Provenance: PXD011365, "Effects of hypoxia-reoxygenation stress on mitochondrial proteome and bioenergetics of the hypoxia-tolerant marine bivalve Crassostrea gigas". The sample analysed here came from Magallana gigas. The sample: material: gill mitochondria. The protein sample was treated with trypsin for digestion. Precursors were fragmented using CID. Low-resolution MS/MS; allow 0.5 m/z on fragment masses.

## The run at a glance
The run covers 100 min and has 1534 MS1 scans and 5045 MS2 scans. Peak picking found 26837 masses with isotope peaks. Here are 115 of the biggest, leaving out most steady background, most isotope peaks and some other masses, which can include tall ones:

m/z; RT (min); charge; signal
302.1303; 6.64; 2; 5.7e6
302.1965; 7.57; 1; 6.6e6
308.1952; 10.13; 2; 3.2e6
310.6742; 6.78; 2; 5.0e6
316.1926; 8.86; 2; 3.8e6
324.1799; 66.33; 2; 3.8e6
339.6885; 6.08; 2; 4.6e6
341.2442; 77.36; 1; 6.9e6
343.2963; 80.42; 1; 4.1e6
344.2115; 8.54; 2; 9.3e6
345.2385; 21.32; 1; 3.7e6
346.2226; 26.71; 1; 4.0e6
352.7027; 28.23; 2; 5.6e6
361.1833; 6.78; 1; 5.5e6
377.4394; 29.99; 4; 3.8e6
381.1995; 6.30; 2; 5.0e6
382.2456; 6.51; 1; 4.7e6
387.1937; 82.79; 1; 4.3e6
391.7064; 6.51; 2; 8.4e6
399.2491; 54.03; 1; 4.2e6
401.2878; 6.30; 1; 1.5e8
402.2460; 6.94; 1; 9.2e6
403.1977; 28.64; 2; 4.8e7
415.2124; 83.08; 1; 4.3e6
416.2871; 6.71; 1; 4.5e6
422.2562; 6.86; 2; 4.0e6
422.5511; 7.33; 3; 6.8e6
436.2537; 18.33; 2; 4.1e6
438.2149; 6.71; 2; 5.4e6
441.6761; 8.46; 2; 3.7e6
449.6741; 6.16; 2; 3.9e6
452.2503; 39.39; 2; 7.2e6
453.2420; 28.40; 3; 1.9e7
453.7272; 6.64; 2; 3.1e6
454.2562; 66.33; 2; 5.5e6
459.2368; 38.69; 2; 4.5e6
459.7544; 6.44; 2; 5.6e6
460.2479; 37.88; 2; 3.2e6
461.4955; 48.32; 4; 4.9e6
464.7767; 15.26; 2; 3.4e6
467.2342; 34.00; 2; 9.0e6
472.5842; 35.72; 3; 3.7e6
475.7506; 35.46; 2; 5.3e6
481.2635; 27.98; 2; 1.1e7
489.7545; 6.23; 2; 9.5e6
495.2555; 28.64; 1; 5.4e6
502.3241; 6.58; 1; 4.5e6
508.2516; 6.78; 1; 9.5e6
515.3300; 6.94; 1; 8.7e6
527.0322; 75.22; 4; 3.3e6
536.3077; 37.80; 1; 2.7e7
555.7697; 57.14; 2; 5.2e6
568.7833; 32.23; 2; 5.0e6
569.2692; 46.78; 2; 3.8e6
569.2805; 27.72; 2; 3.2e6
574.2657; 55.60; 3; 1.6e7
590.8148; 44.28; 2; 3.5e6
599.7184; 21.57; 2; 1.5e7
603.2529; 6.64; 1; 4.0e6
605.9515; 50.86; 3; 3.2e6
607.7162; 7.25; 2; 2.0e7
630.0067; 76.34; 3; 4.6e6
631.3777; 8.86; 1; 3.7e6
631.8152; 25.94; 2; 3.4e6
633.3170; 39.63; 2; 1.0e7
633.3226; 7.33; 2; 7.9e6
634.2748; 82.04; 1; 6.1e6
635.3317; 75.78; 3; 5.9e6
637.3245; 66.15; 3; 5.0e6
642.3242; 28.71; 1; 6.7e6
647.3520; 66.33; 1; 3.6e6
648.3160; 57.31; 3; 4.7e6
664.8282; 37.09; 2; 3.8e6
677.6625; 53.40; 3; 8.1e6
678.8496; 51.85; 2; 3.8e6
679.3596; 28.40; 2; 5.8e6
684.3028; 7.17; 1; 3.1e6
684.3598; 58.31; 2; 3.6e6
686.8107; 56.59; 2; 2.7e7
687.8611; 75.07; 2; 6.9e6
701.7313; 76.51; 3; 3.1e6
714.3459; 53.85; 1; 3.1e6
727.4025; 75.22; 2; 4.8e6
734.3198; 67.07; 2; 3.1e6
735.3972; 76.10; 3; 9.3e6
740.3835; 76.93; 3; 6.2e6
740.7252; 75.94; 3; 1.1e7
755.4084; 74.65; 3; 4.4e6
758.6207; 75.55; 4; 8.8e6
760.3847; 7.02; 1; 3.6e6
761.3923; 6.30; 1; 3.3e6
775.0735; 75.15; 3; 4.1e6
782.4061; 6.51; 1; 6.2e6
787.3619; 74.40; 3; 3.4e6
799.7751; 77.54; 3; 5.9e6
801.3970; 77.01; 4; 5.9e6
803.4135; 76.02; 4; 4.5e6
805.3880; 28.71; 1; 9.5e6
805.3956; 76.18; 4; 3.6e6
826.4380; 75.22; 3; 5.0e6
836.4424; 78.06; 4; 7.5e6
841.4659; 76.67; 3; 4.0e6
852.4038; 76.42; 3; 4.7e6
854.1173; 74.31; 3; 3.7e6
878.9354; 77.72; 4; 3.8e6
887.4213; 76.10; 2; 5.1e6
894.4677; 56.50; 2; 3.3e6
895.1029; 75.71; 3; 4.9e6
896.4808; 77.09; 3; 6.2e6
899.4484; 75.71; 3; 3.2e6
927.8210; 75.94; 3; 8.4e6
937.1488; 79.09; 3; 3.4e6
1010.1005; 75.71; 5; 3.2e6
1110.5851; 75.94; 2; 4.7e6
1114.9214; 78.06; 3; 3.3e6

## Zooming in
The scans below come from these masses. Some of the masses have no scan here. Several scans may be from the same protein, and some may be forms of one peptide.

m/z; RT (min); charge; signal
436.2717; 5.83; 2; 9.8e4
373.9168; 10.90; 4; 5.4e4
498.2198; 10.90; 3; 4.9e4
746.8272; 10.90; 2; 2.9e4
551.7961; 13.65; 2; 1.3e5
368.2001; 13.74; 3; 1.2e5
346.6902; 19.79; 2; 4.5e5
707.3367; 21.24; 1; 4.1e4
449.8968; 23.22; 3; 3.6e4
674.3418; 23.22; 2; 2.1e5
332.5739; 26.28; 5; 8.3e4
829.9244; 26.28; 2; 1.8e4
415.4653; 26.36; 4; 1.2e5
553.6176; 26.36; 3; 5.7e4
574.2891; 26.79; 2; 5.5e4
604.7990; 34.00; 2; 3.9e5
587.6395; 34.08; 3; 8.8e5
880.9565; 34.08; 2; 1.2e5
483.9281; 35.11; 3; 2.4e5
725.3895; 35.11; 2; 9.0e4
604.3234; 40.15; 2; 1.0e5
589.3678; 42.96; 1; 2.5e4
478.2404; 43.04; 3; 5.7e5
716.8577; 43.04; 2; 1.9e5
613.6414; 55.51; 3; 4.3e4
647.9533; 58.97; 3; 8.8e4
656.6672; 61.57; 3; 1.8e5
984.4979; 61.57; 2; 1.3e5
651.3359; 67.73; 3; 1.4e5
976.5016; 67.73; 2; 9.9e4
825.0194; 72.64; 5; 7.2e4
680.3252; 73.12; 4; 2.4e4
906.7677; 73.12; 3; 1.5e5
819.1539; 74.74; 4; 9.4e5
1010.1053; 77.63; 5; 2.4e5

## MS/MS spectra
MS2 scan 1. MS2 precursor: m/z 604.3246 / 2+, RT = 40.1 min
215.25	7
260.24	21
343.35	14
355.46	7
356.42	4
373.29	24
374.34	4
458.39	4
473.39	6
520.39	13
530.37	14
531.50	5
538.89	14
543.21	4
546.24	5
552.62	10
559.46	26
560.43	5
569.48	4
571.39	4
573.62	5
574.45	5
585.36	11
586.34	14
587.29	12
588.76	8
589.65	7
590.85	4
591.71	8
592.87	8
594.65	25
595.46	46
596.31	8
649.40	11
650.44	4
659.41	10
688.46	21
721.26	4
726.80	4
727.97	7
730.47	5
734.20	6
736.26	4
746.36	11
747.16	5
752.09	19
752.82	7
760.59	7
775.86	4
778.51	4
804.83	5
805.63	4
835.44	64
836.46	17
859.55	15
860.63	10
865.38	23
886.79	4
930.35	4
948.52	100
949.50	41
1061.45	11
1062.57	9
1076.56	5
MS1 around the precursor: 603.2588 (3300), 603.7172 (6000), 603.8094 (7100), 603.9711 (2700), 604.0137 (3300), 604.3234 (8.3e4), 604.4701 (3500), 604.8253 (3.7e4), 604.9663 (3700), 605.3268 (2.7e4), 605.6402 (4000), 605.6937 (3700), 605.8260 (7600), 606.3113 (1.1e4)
First choice: unknown

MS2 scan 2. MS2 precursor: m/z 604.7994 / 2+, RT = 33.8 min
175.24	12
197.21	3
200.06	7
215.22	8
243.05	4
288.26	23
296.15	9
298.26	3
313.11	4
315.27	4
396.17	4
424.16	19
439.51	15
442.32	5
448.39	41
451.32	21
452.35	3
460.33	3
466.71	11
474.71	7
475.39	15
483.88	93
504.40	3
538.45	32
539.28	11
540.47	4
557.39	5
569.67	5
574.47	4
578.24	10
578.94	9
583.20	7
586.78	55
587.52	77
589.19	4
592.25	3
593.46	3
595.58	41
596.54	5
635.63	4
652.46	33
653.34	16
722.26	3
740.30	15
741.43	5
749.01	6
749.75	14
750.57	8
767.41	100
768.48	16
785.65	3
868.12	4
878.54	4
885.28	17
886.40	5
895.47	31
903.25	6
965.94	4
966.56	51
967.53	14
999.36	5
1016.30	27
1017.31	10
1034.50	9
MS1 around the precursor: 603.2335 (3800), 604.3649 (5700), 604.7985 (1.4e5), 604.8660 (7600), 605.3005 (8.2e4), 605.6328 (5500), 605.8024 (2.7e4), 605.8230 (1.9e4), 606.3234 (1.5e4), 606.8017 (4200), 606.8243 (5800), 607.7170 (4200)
First choice: EIAQDNSYLR, near certain
Peak assignments: 175.24 -> y1; 288.26 -> y2; 451.32 -> y3; 538.45 -> y4; 652.46 -> y5; 767.41 -> y6; 895.47 -> y7; 448.39 -> y7^2; 966.56 -> y8; 483.88 -> y8^2; 243.05 -> b2; 442.32 -> b4; 557.39 -> b5; 1034.50 -> b9; 878.54 -> y7-NH3; 439.51 -> y7-H2O^2; 296.15 -> b3-H2O; 424.16 -> b4-H2O; 740.30 -> b7-H2O; 215.22 -> a2; 595.58 -> prec-H2O^2; 452.35 -> y3 13C; 768.48 -> y6 13C; 967.53 -> y8 13C

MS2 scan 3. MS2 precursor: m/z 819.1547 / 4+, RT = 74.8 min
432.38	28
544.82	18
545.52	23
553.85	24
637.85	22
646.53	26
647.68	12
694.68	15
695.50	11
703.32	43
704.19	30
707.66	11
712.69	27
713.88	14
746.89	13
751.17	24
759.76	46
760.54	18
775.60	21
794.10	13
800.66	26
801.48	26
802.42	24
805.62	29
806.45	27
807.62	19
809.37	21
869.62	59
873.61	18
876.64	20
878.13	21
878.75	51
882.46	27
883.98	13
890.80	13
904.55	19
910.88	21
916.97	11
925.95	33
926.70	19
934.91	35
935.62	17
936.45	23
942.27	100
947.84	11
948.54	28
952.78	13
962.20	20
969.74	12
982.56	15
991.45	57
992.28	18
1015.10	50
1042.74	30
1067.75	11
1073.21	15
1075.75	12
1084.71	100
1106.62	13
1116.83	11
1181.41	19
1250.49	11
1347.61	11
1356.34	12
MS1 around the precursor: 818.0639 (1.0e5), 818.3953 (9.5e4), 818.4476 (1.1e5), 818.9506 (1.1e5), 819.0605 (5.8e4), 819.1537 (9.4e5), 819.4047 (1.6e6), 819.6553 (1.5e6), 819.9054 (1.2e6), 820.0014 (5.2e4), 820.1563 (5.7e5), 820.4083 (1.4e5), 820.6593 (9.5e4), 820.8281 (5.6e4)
First choice: EADRVLDNESYLLNMPHGLPSFETIEAGR, near certain
Peak assignments: 432.38 -> y4; 545.52 -> y5; 646.53 -> y6; 775.60 -> y7; 1106.62 -> y10; 707.66 -> y13^2; 878.75 -> y16^2; 1073.21 -> y19^2; 1116.83 -> y20^2; 1181.41 -> y21^2; 1042.74 -> b9; 703.32 -> b12^2; 882.46 -> b15^2; 1084.71 -> b19^2; 1250.49 -> b22^2; 910.88 -> b24^3; 948.54 -> b25^3; 1015.10 -> b27^3; 934.91 -> y17^2 or y25^3; 991.45 -> b26^3 or y18^2; 647.68 -> y6 13C

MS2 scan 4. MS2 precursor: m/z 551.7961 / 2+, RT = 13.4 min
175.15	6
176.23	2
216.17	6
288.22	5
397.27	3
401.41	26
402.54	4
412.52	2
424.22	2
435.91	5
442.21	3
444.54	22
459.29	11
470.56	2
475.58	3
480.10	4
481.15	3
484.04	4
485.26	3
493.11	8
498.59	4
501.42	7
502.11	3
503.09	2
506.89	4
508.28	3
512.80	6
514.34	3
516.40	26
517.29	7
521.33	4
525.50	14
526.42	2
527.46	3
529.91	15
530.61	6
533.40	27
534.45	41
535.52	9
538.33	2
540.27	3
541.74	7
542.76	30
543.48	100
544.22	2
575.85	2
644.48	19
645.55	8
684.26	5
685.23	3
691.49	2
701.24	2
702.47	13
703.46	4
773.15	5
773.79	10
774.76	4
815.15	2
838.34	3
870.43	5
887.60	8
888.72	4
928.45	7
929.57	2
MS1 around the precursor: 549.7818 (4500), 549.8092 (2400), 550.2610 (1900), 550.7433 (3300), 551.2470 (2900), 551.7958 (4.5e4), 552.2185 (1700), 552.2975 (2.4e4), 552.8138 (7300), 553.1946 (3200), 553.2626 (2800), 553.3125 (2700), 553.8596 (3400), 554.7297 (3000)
First choice: TNNEKDLIR, near certain
Peak assignments: 175.15 -> y1; 288.22 -> y2; 401.41 -> y3; 516.40 -> y4; 644.48 -> y5; 887.60 -> y7; 444.54 -> y7^2; 216.17 -> b2; 459.29 -> b4; 702.47 -> b6; 442.21 -> b4-NH3; 542.76 -> prec-H2O^2; 402.54 -> y3 13C; 517.29 -> y4 13C; 645.55 -> y5 13C; 703.46 -> b6 13C; 888.72 -> y7 13C

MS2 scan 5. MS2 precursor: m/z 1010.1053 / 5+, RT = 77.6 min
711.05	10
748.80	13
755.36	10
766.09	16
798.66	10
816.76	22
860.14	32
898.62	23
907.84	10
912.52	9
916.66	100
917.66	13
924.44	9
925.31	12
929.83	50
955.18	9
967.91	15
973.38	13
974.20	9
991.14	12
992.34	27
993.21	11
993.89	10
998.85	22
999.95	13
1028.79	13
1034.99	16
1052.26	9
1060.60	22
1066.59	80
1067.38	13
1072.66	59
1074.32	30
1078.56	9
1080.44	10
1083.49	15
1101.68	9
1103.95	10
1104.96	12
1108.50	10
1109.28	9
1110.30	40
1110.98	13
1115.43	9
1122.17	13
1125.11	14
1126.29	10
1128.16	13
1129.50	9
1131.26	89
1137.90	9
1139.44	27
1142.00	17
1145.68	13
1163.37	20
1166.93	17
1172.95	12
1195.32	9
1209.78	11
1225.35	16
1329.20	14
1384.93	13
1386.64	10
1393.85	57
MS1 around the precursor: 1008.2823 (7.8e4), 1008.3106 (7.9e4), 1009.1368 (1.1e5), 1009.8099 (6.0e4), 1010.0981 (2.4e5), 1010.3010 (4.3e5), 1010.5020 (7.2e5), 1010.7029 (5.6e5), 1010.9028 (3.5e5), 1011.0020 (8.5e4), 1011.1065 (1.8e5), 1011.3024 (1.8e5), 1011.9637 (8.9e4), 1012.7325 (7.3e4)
First choice: unknown

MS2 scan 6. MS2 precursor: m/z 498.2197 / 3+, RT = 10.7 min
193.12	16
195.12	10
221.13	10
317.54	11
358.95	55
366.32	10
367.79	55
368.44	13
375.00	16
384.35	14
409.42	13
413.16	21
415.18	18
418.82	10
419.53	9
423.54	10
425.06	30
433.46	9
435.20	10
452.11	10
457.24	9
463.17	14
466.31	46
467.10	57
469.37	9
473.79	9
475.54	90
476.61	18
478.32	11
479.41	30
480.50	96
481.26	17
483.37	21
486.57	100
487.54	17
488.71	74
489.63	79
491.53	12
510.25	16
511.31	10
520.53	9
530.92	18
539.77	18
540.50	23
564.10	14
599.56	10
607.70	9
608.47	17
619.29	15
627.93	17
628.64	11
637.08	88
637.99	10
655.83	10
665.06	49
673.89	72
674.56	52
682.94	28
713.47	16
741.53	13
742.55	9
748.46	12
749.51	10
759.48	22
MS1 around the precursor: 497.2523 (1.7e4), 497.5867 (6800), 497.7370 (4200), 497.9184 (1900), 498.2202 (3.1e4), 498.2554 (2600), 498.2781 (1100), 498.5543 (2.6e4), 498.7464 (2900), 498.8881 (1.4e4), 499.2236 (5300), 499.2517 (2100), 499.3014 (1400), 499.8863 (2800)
First choice: GYGHGGTESHTFDK, near certain
Peak assignments: 510.25 -> y4; 367.79 -> y6^2; 539.77 -> y10^2; 608.47 -> y11^2; 637.08 -> y12^2; 221.13 -> b2; 415.18 -> b4; 673.89 -> b13^2; 193.12 -> a2

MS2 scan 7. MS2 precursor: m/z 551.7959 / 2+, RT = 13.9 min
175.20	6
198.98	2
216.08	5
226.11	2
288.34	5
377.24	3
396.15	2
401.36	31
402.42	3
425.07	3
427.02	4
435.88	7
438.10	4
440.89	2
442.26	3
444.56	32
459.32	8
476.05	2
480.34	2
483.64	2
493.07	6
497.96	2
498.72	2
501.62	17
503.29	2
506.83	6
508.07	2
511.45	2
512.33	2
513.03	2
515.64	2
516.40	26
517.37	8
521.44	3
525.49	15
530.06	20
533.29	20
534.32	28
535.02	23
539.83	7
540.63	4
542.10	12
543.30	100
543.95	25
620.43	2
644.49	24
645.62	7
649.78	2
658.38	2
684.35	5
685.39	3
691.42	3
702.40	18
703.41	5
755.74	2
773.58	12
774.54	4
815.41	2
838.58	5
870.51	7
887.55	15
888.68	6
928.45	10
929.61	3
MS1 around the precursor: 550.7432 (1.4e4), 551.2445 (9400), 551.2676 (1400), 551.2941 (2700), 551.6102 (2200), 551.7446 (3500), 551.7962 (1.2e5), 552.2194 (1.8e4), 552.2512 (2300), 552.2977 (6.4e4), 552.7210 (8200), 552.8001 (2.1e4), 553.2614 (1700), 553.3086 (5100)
Same precursor as scan 4 and at about the same time. Shared peaks include that scan's b6, y1, y2, y3, y4, y5, y7 and y7^2.
First choice: TNNEKDLIR, near certain
Peak assignments: 175.20 -> y1; 288.34 -> y2; 401.36 -> y3; 516.40 -> y4; 644.49 -> y5; 773.58 -> y6; 887.55 -> y7; 444.56 -> y7^2; 501.62 -> y8^2; 216.08 -> b2; 459.32 -> b4; 702.40 -> b6; 815.41 -> b7; 928.45 -> b8; 870.51 -> y7-NH3; 442.26 -> b4-NH3; 684.35 -> b6-H2O; 402.42 -> y3 13C; 517.37 -> y4 13C; 645.62 -> y5 13C; 703.41 -> b6 13C; 774.54 -> y6 13C; 888.68 -> y7 13C; 929.61 -> b8 13C

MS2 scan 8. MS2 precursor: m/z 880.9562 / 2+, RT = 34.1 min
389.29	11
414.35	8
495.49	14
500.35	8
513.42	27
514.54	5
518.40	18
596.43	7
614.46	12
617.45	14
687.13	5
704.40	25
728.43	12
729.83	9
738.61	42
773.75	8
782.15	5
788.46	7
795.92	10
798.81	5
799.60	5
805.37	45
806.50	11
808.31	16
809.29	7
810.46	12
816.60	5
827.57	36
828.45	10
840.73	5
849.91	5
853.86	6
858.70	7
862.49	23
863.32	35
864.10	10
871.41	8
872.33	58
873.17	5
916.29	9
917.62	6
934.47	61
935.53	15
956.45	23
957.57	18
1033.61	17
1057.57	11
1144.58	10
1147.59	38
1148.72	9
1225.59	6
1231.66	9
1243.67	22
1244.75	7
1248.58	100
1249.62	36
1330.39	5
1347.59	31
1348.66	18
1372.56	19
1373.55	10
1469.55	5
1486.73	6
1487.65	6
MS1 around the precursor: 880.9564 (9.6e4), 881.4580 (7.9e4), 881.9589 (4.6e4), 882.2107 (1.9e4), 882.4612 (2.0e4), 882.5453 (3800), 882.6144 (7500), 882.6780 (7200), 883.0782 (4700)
First choice: LGDKVTNVETSVENQK, near certain
Peak assignments: 389.29 -> y3; 518.40 -> y4; 617.45 -> y5; 704.40 -> y6; 805.37 -> y7; 934.47 -> y8; 1033.61 -> y9; 1147.59 -> y10; 1248.58 -> y11; 1347.59 -> y12; 738.61 -> y13^2; 795.92 -> y14^2; 414.35 -> b4; 513.42 -> b5; 614.46 -> b6; 728.43 -> b7; 827.57 -> b8; 956.45 -> b9; 1057.57 -> b10; 1144.58 -> b11; 1243.67 -> b12; 1372.56 -> b13; 1486.73 -> b14; 500.35 -> y4-H2O; 788.46 -> y7-NH3; 917.62 -> y8-NH3; 1231.66 -> y11-NH3; 495.49 -> b5-H2O; 596.43 -> b6-H2O; 810.46 -> b8-NH3; 1225.59 -> b12-H2O; 1469.55 -> b14-NH3; 872.33 -> prec-H2O^2; 514.54 -> b5 13C; 806.50 -> y7 13C; 828.45 -> b8 13C; 935.53 -> y8 13C; 957.57 -> b9 13C; 1148.72 -> y10 13C; 1244.75 -> b12 13C; 1249.62 -> y11 13C; 1348.66 -> y12 13C; 1373.55 -> b13 13C; 1487.65 -> b14 13C

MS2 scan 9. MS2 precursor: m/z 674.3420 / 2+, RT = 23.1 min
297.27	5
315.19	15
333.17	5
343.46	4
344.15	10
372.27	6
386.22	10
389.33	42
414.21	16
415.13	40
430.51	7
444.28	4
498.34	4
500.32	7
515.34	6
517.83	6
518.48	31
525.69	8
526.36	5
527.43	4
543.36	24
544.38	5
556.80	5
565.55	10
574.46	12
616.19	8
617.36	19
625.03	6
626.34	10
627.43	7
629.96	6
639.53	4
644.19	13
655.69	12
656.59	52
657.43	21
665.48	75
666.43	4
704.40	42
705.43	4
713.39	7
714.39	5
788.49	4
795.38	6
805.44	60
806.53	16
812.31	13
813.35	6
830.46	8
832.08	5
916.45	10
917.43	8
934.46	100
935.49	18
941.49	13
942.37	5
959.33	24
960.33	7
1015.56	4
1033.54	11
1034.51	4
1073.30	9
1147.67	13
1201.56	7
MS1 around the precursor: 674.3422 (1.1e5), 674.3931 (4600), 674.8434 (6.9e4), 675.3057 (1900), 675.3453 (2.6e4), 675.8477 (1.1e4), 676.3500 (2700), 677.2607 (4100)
Relative to scan 8, the neutral mass is about 413.23 Da lighter. Recurring here: that scan's y3, y4, y5, y6, y7, y8, y9 and y10. Shifted by that mass: that scan's b7 to 315.19 (b3 here), b8 to 414.21 (b4 here), b9 to 543.36 (b5 here), b10 to 644.19 (b6 here), b12 to 830.46 (b8 here).
First choice: VTNVETSVENQK, near certain
Peak assignments: 389.33 -> y3; 518.48 -> y4; 617.36 -> y5; 704.40 -> y6; 805.44 -> y7; 934.46 -> y8; 1033.54 -> y9; 1147.67 -> y10; 574.46 -> y10^2; 625.03 -> y11^2; 315.19 -> b3; 414.21 -> b4; 543.36 -> b5; 644.19 -> b6; 830.46 -> b8; 959.33 -> b9; 1073.30 -> b10; 1201.56 -> b11; 372.27 -> y3-NH3; 500.32 -> y4-H2O; 788.49 -> y7-NH3; 916.45 -> y8-H2O; 1015.56 -> y9-H2O; 565.55 -> y10-H2O^2; 297.27 -> b3-H2O; 526.36 -> b5-NH3; 626.34 -> b6-H2O; 713.39 -> b7-H2O; 812.31 -> b8-H2O; 941.49 -> b9-H2O; 386.22 -> a4; 515.34 -> a5; 665.48 -> prec-H2O^2; 544.38 -> b5 13C; 705.43 -> y6 13C; 806.53 -> y7 13C; 935.49 -> y8 13C; 960.33 -> b9 13C; 1034.51 -> y9 13C

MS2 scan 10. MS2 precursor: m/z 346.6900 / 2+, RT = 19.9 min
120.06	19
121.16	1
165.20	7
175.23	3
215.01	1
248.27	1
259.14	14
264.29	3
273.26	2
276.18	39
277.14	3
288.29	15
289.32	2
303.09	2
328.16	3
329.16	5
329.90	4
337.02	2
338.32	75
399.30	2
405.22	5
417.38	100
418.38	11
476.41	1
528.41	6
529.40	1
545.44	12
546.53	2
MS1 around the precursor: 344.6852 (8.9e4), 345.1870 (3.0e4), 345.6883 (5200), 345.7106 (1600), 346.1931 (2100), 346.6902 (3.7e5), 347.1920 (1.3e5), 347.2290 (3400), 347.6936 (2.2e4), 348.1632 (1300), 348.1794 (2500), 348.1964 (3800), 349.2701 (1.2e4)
First choice: no peptide assigned

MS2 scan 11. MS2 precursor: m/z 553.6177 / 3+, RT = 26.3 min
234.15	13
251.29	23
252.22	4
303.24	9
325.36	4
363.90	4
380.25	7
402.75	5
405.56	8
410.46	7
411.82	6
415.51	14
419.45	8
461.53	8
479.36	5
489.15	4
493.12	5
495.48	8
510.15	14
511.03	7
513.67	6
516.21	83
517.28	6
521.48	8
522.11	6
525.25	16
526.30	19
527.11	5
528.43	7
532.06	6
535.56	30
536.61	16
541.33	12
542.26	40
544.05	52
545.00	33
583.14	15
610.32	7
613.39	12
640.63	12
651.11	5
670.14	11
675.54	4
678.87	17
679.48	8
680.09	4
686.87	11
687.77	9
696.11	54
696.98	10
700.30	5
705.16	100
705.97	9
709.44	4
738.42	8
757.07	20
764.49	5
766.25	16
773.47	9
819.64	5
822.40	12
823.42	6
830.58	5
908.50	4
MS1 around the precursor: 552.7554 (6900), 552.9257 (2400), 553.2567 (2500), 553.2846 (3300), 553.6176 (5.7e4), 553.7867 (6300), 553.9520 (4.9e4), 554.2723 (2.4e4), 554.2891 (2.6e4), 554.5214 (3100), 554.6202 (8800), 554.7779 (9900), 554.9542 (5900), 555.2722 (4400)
First choice: IHEDDKVFEKDGVK, near certain
Peak assignments: 303.24 -> y3; 675.54 -> y6; 822.40 -> y7; 411.82 -> y7^2; 461.53 -> y8^2; 525.25 -> y9^2; 583.14 -> y10^2; 640.63 -> y11^2; 705.16 -> y12^2; 773.47 -> y13^2; 516.21 -> y13^3; 251.29 -> b2; 380.25 -> b3; 610.32 -> b5; 738.42 -> b6; 419.45 -> b7^2; 678.87 -> b11^2; 757.07 -> b13^2; 823.42 -> y7 13C

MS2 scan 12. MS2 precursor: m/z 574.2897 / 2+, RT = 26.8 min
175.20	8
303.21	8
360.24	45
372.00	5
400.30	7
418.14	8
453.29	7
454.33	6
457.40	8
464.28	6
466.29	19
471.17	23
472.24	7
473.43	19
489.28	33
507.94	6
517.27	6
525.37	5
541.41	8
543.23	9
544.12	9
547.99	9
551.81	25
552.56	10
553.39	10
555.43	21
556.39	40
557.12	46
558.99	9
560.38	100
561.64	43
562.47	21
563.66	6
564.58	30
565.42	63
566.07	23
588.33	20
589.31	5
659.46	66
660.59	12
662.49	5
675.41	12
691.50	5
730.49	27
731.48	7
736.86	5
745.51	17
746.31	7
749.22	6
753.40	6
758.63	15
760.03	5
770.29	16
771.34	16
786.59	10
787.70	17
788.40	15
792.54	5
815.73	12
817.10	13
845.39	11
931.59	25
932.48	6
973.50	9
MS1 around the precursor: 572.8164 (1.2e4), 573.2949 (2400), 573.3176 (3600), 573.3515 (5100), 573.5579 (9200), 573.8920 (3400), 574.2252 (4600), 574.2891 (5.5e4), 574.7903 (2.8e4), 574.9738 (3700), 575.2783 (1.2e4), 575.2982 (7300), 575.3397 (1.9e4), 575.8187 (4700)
First choice: DTNSAVSLGQR, near certain
Peak assignments: 175.20 -> y1; 360.24 -> y3; 473.43 -> y4; 560.38 -> y5; 659.46 -> y6; 730.49 -> y7; 931.59 -> y9; 466.29 -> y9^2; 418.14 -> b4; 489.28 -> b5; 588.33 -> b6; 675.41 -> b7; 788.40 -> b8; 845.39 -> b9; 973.50 -> b10; 471.17 -> b5-H2O; 303.21 -> y2 or a3; 565.42 -> prec-H2O^2; 589.31 -> b6 13C; 660.59 -> y6 13C; 731.48 -> y7 13C; 932.48 -> y9 13C

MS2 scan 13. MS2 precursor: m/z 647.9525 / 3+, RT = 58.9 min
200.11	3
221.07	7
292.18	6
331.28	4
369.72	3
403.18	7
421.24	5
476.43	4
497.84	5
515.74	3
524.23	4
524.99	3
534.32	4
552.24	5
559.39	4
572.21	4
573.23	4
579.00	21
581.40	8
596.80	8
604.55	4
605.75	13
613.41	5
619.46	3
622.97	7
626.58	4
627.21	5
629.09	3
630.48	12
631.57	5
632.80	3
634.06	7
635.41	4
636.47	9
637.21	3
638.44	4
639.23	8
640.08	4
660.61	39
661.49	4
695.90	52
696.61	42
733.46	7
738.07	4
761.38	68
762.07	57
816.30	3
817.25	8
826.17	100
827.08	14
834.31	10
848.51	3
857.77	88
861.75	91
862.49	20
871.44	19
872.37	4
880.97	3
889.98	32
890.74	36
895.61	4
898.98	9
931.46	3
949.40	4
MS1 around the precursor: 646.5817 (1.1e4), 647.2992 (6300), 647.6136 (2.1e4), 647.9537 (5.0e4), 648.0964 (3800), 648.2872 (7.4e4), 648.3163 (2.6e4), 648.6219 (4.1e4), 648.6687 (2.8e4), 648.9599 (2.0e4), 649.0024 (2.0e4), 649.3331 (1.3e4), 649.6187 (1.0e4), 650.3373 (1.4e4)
First choice: YGAEMAYGFVDYEDRR, near certain
Peak assignments: 331.28 -> y2; 579.00 -> y9^2; 660.61 -> y10^2; 695.90 -> y11^2; 761.38 -> y12^2; 826.17 -> y13^2; 861.75 -> y14^2; 889.98 -> y15^2; 221.07 -> b2; 292.18 -> b3; 421.24 -> b4; 552.24 -> b5; 403.18 -> b4-H2O; 817.25 -> y13-H2O^2 or y13-NH3^2

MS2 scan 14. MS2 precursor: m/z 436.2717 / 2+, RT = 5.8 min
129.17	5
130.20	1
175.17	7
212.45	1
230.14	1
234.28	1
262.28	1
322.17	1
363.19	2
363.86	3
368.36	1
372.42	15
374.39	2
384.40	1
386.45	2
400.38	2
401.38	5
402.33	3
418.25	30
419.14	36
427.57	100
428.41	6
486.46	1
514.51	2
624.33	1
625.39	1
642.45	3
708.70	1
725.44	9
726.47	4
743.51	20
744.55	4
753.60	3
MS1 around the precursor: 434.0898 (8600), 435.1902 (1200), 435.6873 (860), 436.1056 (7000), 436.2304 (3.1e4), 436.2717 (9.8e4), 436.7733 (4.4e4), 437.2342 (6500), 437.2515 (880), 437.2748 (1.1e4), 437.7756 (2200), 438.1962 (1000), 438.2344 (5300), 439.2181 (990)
First choice: KTQKPAAK, very likely
Peak assignments: 386.45 -> y4; 514.51 -> y5; 642.45 -> y6; 743.51 -> y7; 372.42 -> y7^2; 725.44 -> b7; 129.17 -> y1-H2O; 427.57 -> prec-H2O^2; 744.55 -> y7 13C

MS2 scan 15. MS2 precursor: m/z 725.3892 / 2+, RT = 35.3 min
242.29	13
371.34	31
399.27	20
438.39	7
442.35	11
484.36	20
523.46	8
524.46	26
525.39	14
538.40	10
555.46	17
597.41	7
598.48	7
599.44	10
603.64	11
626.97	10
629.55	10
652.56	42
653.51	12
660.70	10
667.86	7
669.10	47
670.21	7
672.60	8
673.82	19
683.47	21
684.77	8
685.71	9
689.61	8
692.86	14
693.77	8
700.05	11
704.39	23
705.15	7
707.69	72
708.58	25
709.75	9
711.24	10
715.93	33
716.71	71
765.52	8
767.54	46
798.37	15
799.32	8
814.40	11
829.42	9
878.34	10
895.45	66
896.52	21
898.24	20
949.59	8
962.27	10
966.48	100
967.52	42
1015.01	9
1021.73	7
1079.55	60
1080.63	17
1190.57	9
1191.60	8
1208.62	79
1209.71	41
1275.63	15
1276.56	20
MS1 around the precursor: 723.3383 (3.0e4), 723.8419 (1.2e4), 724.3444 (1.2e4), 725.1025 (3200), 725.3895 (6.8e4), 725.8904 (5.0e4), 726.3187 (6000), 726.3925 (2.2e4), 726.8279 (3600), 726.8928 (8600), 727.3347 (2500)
Against scan 2, the neutral mass is about 241.18 Da heavier. The peaks in common include that scan's y5, y6, y7 and y8. Shifted by that mass: that scan's b2 to 484.36 (b4 here), b4 to 683.47 (b6 here), b5 to 798.37 (b7 here), b9 to 1275.63 (b11 here).
First choice: LKEIAQDNSYLR, near certain
Peak assignments: 652.56 -> y5; 767.54 -> y6; 895.45 -> y7; 966.48 -> y8; 1079.55 -> y9; 1208.62 -> y10; 669.10 -> y11^2; 242.29 -> b2; 371.34 -> b3; 484.36 -> b4; 555.46 -> b5; 683.47 -> b6; 798.37 -> b7; 1275.63 -> b11; 949.59 -> y8-NH3; 538.40 -> b5-NH3 or y4; 716.71 -> prec-H2O^2; 653.51 -> y5 13C; 799.32 -> b7 13C; 896.52 -> y7 13C; 967.52 -> y8 13C; 1080.63 -> y9 13C; 1209.71 -> y10 13C

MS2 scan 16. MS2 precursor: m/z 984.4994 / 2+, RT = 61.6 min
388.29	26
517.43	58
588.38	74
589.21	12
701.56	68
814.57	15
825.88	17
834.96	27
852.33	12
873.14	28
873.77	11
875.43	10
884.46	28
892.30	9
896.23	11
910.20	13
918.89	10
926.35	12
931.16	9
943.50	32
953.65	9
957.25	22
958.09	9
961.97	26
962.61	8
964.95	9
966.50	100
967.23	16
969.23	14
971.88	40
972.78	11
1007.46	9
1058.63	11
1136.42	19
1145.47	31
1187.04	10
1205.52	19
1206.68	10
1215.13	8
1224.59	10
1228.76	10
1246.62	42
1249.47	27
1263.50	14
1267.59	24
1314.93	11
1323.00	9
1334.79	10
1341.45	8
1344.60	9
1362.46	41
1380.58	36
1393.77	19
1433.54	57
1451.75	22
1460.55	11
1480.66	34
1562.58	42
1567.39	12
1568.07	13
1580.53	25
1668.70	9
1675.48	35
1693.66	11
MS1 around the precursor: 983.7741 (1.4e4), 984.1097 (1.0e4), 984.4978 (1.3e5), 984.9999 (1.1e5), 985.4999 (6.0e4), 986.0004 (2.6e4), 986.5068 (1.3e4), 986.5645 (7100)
First choice: VTVTSSM(ox)TSDELLAELQK, near certain
Peak assignments: 388.29 -> y3; 517.43 -> y4; 588.38 -> y5; 701.56 -> y6; 814.57 -> y7; 943.50 -> y8; 1058.63 -> y9; 1145.47 -> y10; 1246.62 -> y11; 1393.77 -> y12; 1480.66 -> y13; 1668.70 -> y15; 834.96 -> y15^2; 884.46 -> y16^2; 1267.59 -> b12; 1380.58 -> b13; 1451.75 -> b14; 1693.66 -> b16; 892.30 -> b9-H2O; 1007.46 -> b10-H2O; 1136.42 -> b11-H2O; 1249.47 -> b12-H2O; 589.21 -> y5 13C

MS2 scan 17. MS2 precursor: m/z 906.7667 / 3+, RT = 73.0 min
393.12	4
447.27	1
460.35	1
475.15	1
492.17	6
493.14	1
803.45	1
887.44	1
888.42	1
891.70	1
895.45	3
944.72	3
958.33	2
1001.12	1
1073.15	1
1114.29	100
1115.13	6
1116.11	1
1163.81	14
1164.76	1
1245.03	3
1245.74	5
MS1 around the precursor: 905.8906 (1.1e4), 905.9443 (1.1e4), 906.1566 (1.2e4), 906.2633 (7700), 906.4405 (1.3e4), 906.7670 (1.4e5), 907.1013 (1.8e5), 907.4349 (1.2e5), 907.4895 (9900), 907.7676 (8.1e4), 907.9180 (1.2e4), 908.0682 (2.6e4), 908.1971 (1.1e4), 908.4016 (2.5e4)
First choice: DNYVPEISYIDQHDIIEVDPDTK, very likely
Peak assignments: 944.72 -> y16^2; 1114.29 -> y19^2; 1163.81 -> y20^2; 1245.03 -> y21^2; 393.12 -> b3; 492.17 -> b4; 493.14 -> b4 13C

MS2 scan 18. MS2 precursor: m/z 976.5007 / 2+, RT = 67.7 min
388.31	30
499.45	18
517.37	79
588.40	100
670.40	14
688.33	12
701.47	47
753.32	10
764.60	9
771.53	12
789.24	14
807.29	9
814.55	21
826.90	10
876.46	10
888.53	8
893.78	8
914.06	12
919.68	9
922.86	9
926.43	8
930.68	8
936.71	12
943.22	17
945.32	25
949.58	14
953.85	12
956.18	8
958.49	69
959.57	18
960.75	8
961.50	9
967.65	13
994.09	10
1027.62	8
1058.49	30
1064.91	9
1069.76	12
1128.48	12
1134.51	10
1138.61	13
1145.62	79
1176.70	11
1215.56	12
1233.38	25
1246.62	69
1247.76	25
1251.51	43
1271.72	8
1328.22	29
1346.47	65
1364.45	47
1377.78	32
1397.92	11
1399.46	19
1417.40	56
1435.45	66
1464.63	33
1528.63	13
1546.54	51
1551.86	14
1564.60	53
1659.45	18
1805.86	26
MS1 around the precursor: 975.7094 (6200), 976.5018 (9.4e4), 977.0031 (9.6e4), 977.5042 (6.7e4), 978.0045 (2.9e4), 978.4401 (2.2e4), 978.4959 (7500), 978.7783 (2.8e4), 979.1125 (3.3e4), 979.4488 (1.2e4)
Against scan 16, the neutral mass is about 16.00 Da lighter. Recurring here: that scan's y3, y4, y5, y6, y7, y9, y10 and y11. Moved by the same mass: scan 16's b12 to 1251.51, b13 to 1364.45, b14 to 1435.45, y12 to 1377.78, y13 to 1464.63.
First choice: VTVTSSMTSDELLAELQK, near certain
Peak assignments: 388.31 -> y3; 517.37 -> y4; 588.40 -> y5; 701.47 -> y6; 814.55 -> y7; 1058.49 -> y9; 1145.62 -> y10; 1246.62 -> y11; 1377.78 -> y12; 1464.63 -> y13; 1551.86 -> y14; 826.90 -> y15^2; 807.29 -> b8; 1138.61 -> b11; 1251.51 -> b12; 1364.45 -> b13; 1435.45 -> b14; 1564.60 -> b15; 1805.86 -> b17; 926.43 -> y8-NH3; 1128.48 -> y10-NH3; 688.33 -> b7-H2O; 789.24 -> b8-H2O; 876.46 -> b9-H2O or y16^2; 967.65 -> prec-H2O^2; 1247.76 -> y11 13C

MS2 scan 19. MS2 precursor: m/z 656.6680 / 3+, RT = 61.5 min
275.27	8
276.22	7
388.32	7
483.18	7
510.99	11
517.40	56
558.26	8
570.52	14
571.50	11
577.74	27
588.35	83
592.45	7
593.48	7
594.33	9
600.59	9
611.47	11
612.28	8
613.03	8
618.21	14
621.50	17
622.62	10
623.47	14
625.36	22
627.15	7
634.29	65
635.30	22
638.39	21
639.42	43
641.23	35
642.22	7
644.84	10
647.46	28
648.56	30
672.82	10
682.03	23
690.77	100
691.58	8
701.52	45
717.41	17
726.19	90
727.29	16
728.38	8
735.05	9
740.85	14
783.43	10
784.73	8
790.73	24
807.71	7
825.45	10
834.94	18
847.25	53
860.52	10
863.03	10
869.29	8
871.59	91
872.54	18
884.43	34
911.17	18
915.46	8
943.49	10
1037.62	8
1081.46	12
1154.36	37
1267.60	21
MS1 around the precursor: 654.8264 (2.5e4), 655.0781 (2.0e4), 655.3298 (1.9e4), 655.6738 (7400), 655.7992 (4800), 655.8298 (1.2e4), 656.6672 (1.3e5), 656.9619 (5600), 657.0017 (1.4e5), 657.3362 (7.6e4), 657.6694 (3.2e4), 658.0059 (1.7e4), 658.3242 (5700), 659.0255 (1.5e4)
Same neutral mass as scan 16, in a different charge state and at about the same time. The peaks in common include scan 16's b12, y3, y4, y5, y6, y8, y15^2 and y16^2.
First choice: VTVTSSM(ox)TSDELLAELQK, near certain
Peak assignments: 275.27 -> y2; 388.32 -> y3; 517.40 -> y4; 588.35 -> y5; 701.52 -> y6; 943.49 -> y8; 740.85 -> y13^2; 784.73 -> y14^2; 834.94 -> y15^2; 884.43 -> y16^2; 1154.36 -> b11; 577.74 -> b11^2; 1267.60 -> b12; 634.29 -> b12^2; 690.77 -> b13^2; 726.19 -> b14^2; 847.25 -> b16^2; 558.26 -> b6-NH3; 625.36 -> b12-H2O^2; 682.03 -> b13-H2O^2; 717.41 -> b14-H2O^2

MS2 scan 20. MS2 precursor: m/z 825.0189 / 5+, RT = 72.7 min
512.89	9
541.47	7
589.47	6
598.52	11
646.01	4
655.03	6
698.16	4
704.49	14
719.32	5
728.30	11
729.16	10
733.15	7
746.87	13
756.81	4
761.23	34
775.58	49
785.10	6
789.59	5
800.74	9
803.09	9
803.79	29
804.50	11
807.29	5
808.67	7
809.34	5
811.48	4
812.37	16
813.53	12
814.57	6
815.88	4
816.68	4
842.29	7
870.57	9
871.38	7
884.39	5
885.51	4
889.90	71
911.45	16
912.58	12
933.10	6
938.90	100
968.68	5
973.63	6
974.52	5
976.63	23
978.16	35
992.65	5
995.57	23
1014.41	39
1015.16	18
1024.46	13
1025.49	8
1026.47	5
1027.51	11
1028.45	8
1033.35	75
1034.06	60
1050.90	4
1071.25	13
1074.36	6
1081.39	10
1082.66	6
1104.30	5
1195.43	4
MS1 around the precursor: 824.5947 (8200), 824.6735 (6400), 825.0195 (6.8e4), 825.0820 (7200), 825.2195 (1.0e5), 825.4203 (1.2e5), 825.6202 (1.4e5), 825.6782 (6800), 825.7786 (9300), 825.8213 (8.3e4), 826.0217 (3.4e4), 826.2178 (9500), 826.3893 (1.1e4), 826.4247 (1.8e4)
First choice: no reliable match

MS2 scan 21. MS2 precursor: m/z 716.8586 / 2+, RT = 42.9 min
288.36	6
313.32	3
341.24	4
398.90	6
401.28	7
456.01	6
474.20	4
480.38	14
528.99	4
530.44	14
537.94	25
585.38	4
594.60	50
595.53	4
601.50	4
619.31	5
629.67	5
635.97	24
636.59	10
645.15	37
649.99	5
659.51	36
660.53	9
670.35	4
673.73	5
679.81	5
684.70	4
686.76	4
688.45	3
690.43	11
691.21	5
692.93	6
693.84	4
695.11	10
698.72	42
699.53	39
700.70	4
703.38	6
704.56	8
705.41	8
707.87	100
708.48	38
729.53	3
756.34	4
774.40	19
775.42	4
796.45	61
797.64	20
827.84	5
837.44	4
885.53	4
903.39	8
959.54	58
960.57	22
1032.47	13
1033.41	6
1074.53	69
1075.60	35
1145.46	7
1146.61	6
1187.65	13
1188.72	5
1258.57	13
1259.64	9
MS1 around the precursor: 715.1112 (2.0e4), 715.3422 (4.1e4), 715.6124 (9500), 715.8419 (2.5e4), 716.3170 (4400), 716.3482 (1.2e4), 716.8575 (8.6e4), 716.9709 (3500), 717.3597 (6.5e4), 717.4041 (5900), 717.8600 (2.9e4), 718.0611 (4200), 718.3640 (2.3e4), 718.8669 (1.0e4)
First choice: GSTIDYHEELIR, near certain
Peak assignments: 288.36 -> y2; 401.28 -> y3; 530.44 -> y4; 659.51 -> y5; 796.45 -> y6; 398.90 -> y6^2; 959.54 -> y7; 480.38 -> y7^2; 1074.53 -> y8; 537.94 -> y8^2; 1187.65 -> y9; 594.60 -> y9^2; 645.15 -> y10^2; 688.45 -> y11^2; 474.20 -> b5; 774.40 -> b7; 903.39 -> b8; 1032.47 -> b9; 1145.46 -> b10; 1258.57 -> b11; 635.97 -> y10-H2O^2; 341.24 -> b4-H2O; 619.31 -> b6-H2O; 756.34 -> b7-H2O; 885.53 -> b8-H2O; 707.87 -> prec-H2O^2; 660.53 -> y5 13C; 775.42 -> b7 13C; 797.64 -> y6 13C; 960.57 -> y7 13C; 1033.41 -> b9 13C; 1075.60 -> y8 13C; 1146.61 -> b10 13C; 1188.72 -> y9 13C; 1259.64 -> b11 13C

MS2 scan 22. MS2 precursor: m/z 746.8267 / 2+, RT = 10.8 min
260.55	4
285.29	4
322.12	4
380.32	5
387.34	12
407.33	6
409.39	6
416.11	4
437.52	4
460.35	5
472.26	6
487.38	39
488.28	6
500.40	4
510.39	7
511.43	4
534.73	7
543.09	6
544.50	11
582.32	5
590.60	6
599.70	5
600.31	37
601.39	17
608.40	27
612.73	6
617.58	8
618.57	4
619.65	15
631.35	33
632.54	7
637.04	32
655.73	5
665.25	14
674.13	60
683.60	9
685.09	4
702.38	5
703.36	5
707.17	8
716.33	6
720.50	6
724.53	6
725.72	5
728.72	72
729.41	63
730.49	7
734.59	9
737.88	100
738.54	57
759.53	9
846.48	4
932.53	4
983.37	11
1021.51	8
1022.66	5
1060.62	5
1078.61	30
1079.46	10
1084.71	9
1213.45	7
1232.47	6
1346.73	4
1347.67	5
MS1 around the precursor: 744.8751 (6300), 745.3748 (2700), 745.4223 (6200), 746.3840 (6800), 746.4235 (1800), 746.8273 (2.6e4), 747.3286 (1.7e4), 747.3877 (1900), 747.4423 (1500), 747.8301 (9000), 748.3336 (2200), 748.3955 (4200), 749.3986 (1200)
The same neutral mass as scan 6, at another charge and at about the same time. The peaks in common include scan 6's b13^2, y4, y11^2 and y12^2.
First choice: GYGHGGTESHTFDK, near certain
Peak assignments: 409.39 -> y3; 510.39 -> y4; 734.59 -> y6; 1021.51 -> y9; 1078.61 -> y10; 608.40 -> y11^2; 637.04 -> y12^2; 472.26 -> b5; 759.53 -> b8; 983.37 -> b10; 1084.71 -> b11; 1346.73 -> b13; 674.13 -> b13^2; 1060.62 -> y10-H2O; 387.34 -> a4; 737.88 -> prec-H2O^2; 1022.66 -> y9 13C; 1079.46 -> y10 13C

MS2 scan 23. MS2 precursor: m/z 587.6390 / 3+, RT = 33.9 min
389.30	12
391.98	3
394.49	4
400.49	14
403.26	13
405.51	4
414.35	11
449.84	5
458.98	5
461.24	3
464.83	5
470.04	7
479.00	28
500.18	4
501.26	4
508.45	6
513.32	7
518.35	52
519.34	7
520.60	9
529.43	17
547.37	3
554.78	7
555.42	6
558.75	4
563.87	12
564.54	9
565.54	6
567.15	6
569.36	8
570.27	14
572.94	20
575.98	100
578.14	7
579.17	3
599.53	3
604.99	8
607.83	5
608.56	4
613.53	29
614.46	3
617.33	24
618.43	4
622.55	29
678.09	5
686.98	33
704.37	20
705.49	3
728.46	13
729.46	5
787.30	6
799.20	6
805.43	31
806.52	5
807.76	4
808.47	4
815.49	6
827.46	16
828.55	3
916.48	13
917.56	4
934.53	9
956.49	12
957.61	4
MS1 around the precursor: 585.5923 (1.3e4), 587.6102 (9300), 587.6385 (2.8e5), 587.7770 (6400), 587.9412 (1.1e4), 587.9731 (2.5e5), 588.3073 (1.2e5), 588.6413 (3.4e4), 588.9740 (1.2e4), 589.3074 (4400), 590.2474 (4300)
Same neutral mass as scan 8, at another charge and at about the same time. The peaks in common include that scan's b8, b9, y3, y4, y5, y6, y7 and y8.
First choice: LGDKVTNVETSVENQK, near certain
Peak assignments: 389.30 -> y3; 518.35 -> y4; 617.33 -> y5; 704.37 -> y6; 805.43 -> y7; 403.26 -> y7^2; 934.53 -> y8; 513.32 -> b5; 728.46 -> b7; 827.46 -> b8; 956.49 -> b9; 479.00 -> b9^2; 529.43 -> b10^2; 572.94 -> b11^2; 622.55 -> b12^2; 686.98 -> b13^2; 916.48 -> y8-H2O; 563.87 -> b11-H2O^2; 613.53 -> b12-H2O^2; 414.35 -> b4 or b8^2; 519.34 -> y4 13C; 618.43 -> y5 13C; 705.49 -> y6 13C; 806.52 -> y7 13C; 828.55 -> b8 13C; 917.56 -> y8-H2O 13C; 957.61 -> b9 13C

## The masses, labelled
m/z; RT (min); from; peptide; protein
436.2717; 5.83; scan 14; KTQKPAAK; Histone H2A (A0A8W8K5M1)
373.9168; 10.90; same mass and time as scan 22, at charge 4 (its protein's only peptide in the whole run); GYGHGGTESHTFDK; Cysteine-rich protein 1 (K1PPH8) (rests on one peptide)
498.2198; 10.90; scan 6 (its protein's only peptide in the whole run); GYGHGGTESHTFDK; Cysteine-rich protein 1 (K1PPH8) (rests on one peptide)
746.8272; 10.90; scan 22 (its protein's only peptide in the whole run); GYGHGGTESHTFDK; Cysteine-rich protein 1 (K1PPH8) (rests on one peptide)
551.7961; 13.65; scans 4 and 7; TNNEKDLIR; Iron-sulfur cluster assembly 2 homolog, mitochondrial (A0A8W8HSS9)
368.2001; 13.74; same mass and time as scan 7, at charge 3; TNNEKDLIR; Iron-sulfur cluster assembly 2 homolog, mitochondrial (A0A8W8HSS9)
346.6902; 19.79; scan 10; unlabelled; -
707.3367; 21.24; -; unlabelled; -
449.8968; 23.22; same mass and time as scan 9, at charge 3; VTNVETSVENQK; Copper transport protein ATOX1 (A0A8W8L3T9)
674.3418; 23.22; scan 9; VTNVETSVENQK; Copper transport protein ATOX1 (A0A8W8L3T9)
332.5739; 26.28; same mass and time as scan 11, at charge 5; IHEDDKVFEKDGVK; Iron-sulfur cluster assembly 2 homolog, mitochondrial (A0A8W8HSS9)
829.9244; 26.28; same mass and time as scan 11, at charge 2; IHEDDKVFEKDGVK; Iron-sulfur cluster assembly 2 homolog, mitochondrial (A0A8W8HSS9)
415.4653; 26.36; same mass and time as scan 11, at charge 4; IHEDDKVFEKDGVK; Iron-sulfur cluster assembly 2 homolog, mitochondrial (A0A8W8HSS9)
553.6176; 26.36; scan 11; IHEDDKVFEKDGVK; Iron-sulfur cluster assembly 2 homolog, mitochondrial (A0A8W8HSS9)
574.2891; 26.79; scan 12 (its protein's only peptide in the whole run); DTNSAVSLGQR; 3-hydroxyisobutyrate dehydrogenase (K1PR93) (rests on one peptide)
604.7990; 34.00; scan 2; EIAQDNSYLR; Iron-sulfur cluster assembly 2 homolog, mitochondrial (A0A8W8HSS9)
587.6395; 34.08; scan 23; LGDKVTNVETSVENQK; Copper transport protein ATOX1 (A0A8W8L3T9)
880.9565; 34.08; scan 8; LGDKVTNVETSVENQK; Copper transport protein ATOX1 (A0A8W8L3T9)
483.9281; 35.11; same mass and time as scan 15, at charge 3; LKEIAQDNSYLR; Iron-sulfur cluster assembly 2 homolog, mitochondrial (A0A8W8HSS9)
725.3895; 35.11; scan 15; LKEIAQDNSYLR; Iron-sulfur cluster assembly 2 homolog, mitochondrial (A0A8W8HSS9)
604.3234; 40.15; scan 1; unlabelled; -
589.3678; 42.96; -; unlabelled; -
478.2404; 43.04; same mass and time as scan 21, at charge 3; GSTIDYHEELIR; Iron-sulfur cluster assembly 2 homolog, mitochondrial (A0A8W8HSS9)
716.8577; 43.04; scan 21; GSTIDYHEELIR; Iron-sulfur cluster assembly 2 homolog, mitochondrial (A0A8W8HSS9)
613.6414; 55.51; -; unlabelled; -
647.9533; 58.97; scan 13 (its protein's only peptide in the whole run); YGAEMAYGFVDYEDRR; Splicing factor, arginine/serine-rich 6 (K1PDF8) (rests on one peptide)
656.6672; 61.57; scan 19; VTVTSSM(ox)TSDELLAELQK; Copper transport protein ATOX1 (A0A8W8L3T9)
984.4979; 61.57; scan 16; VTVTSSM(ox)TSDELLAELQK; Copper transport protein ATOX1 (A0A8W8L3T9)
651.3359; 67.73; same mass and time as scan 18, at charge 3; VTVTSSMTSDELLAELQK; Copper transport protein ATOX1 (A0A8W8L3T9)
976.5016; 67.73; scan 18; VTVTSSMTSDELLAELQK; Copper transport protein ATOX1 (A0A8W8L3T9)
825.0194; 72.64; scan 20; unlabelled; -
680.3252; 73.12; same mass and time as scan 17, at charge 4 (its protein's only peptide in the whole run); DNYVPEISYIDQHDIIEVDPDTK; Small ribosomal subunit protein eS17 (K1QGB4) (rests on one peptide)
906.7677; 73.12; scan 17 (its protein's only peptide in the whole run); DNYVPEISYIDQHDIIEVDPDTK; Small ribosomal subunit protein eS17 (K1QGB4) (rests on one peptide)
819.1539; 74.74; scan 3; EADRVLDNESYLLNMPHGLPSFETIEAGR; Plasminogen receptor (KT) (A0A8W8L3S3)
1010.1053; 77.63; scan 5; unlabelled; -

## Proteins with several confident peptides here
- Scans 2, 4, 7, 11, 15 and 21: 5 peptides of Iron-sulfur cluster assembly 2 homolog, mitochondrial (A0A8W8HSS9, Magallana gigas). These scans cover residues 63-71, 80-91, 112-125 and 138-149 of its 173 residues.
- Scans 8, 9, 16, 18, 19 and 23: 3 peptides of Copper transport protein ATOX1 (A0A8W8L3T9, Magallana gigas). These scans cover residues 27-60 of its 71 residues.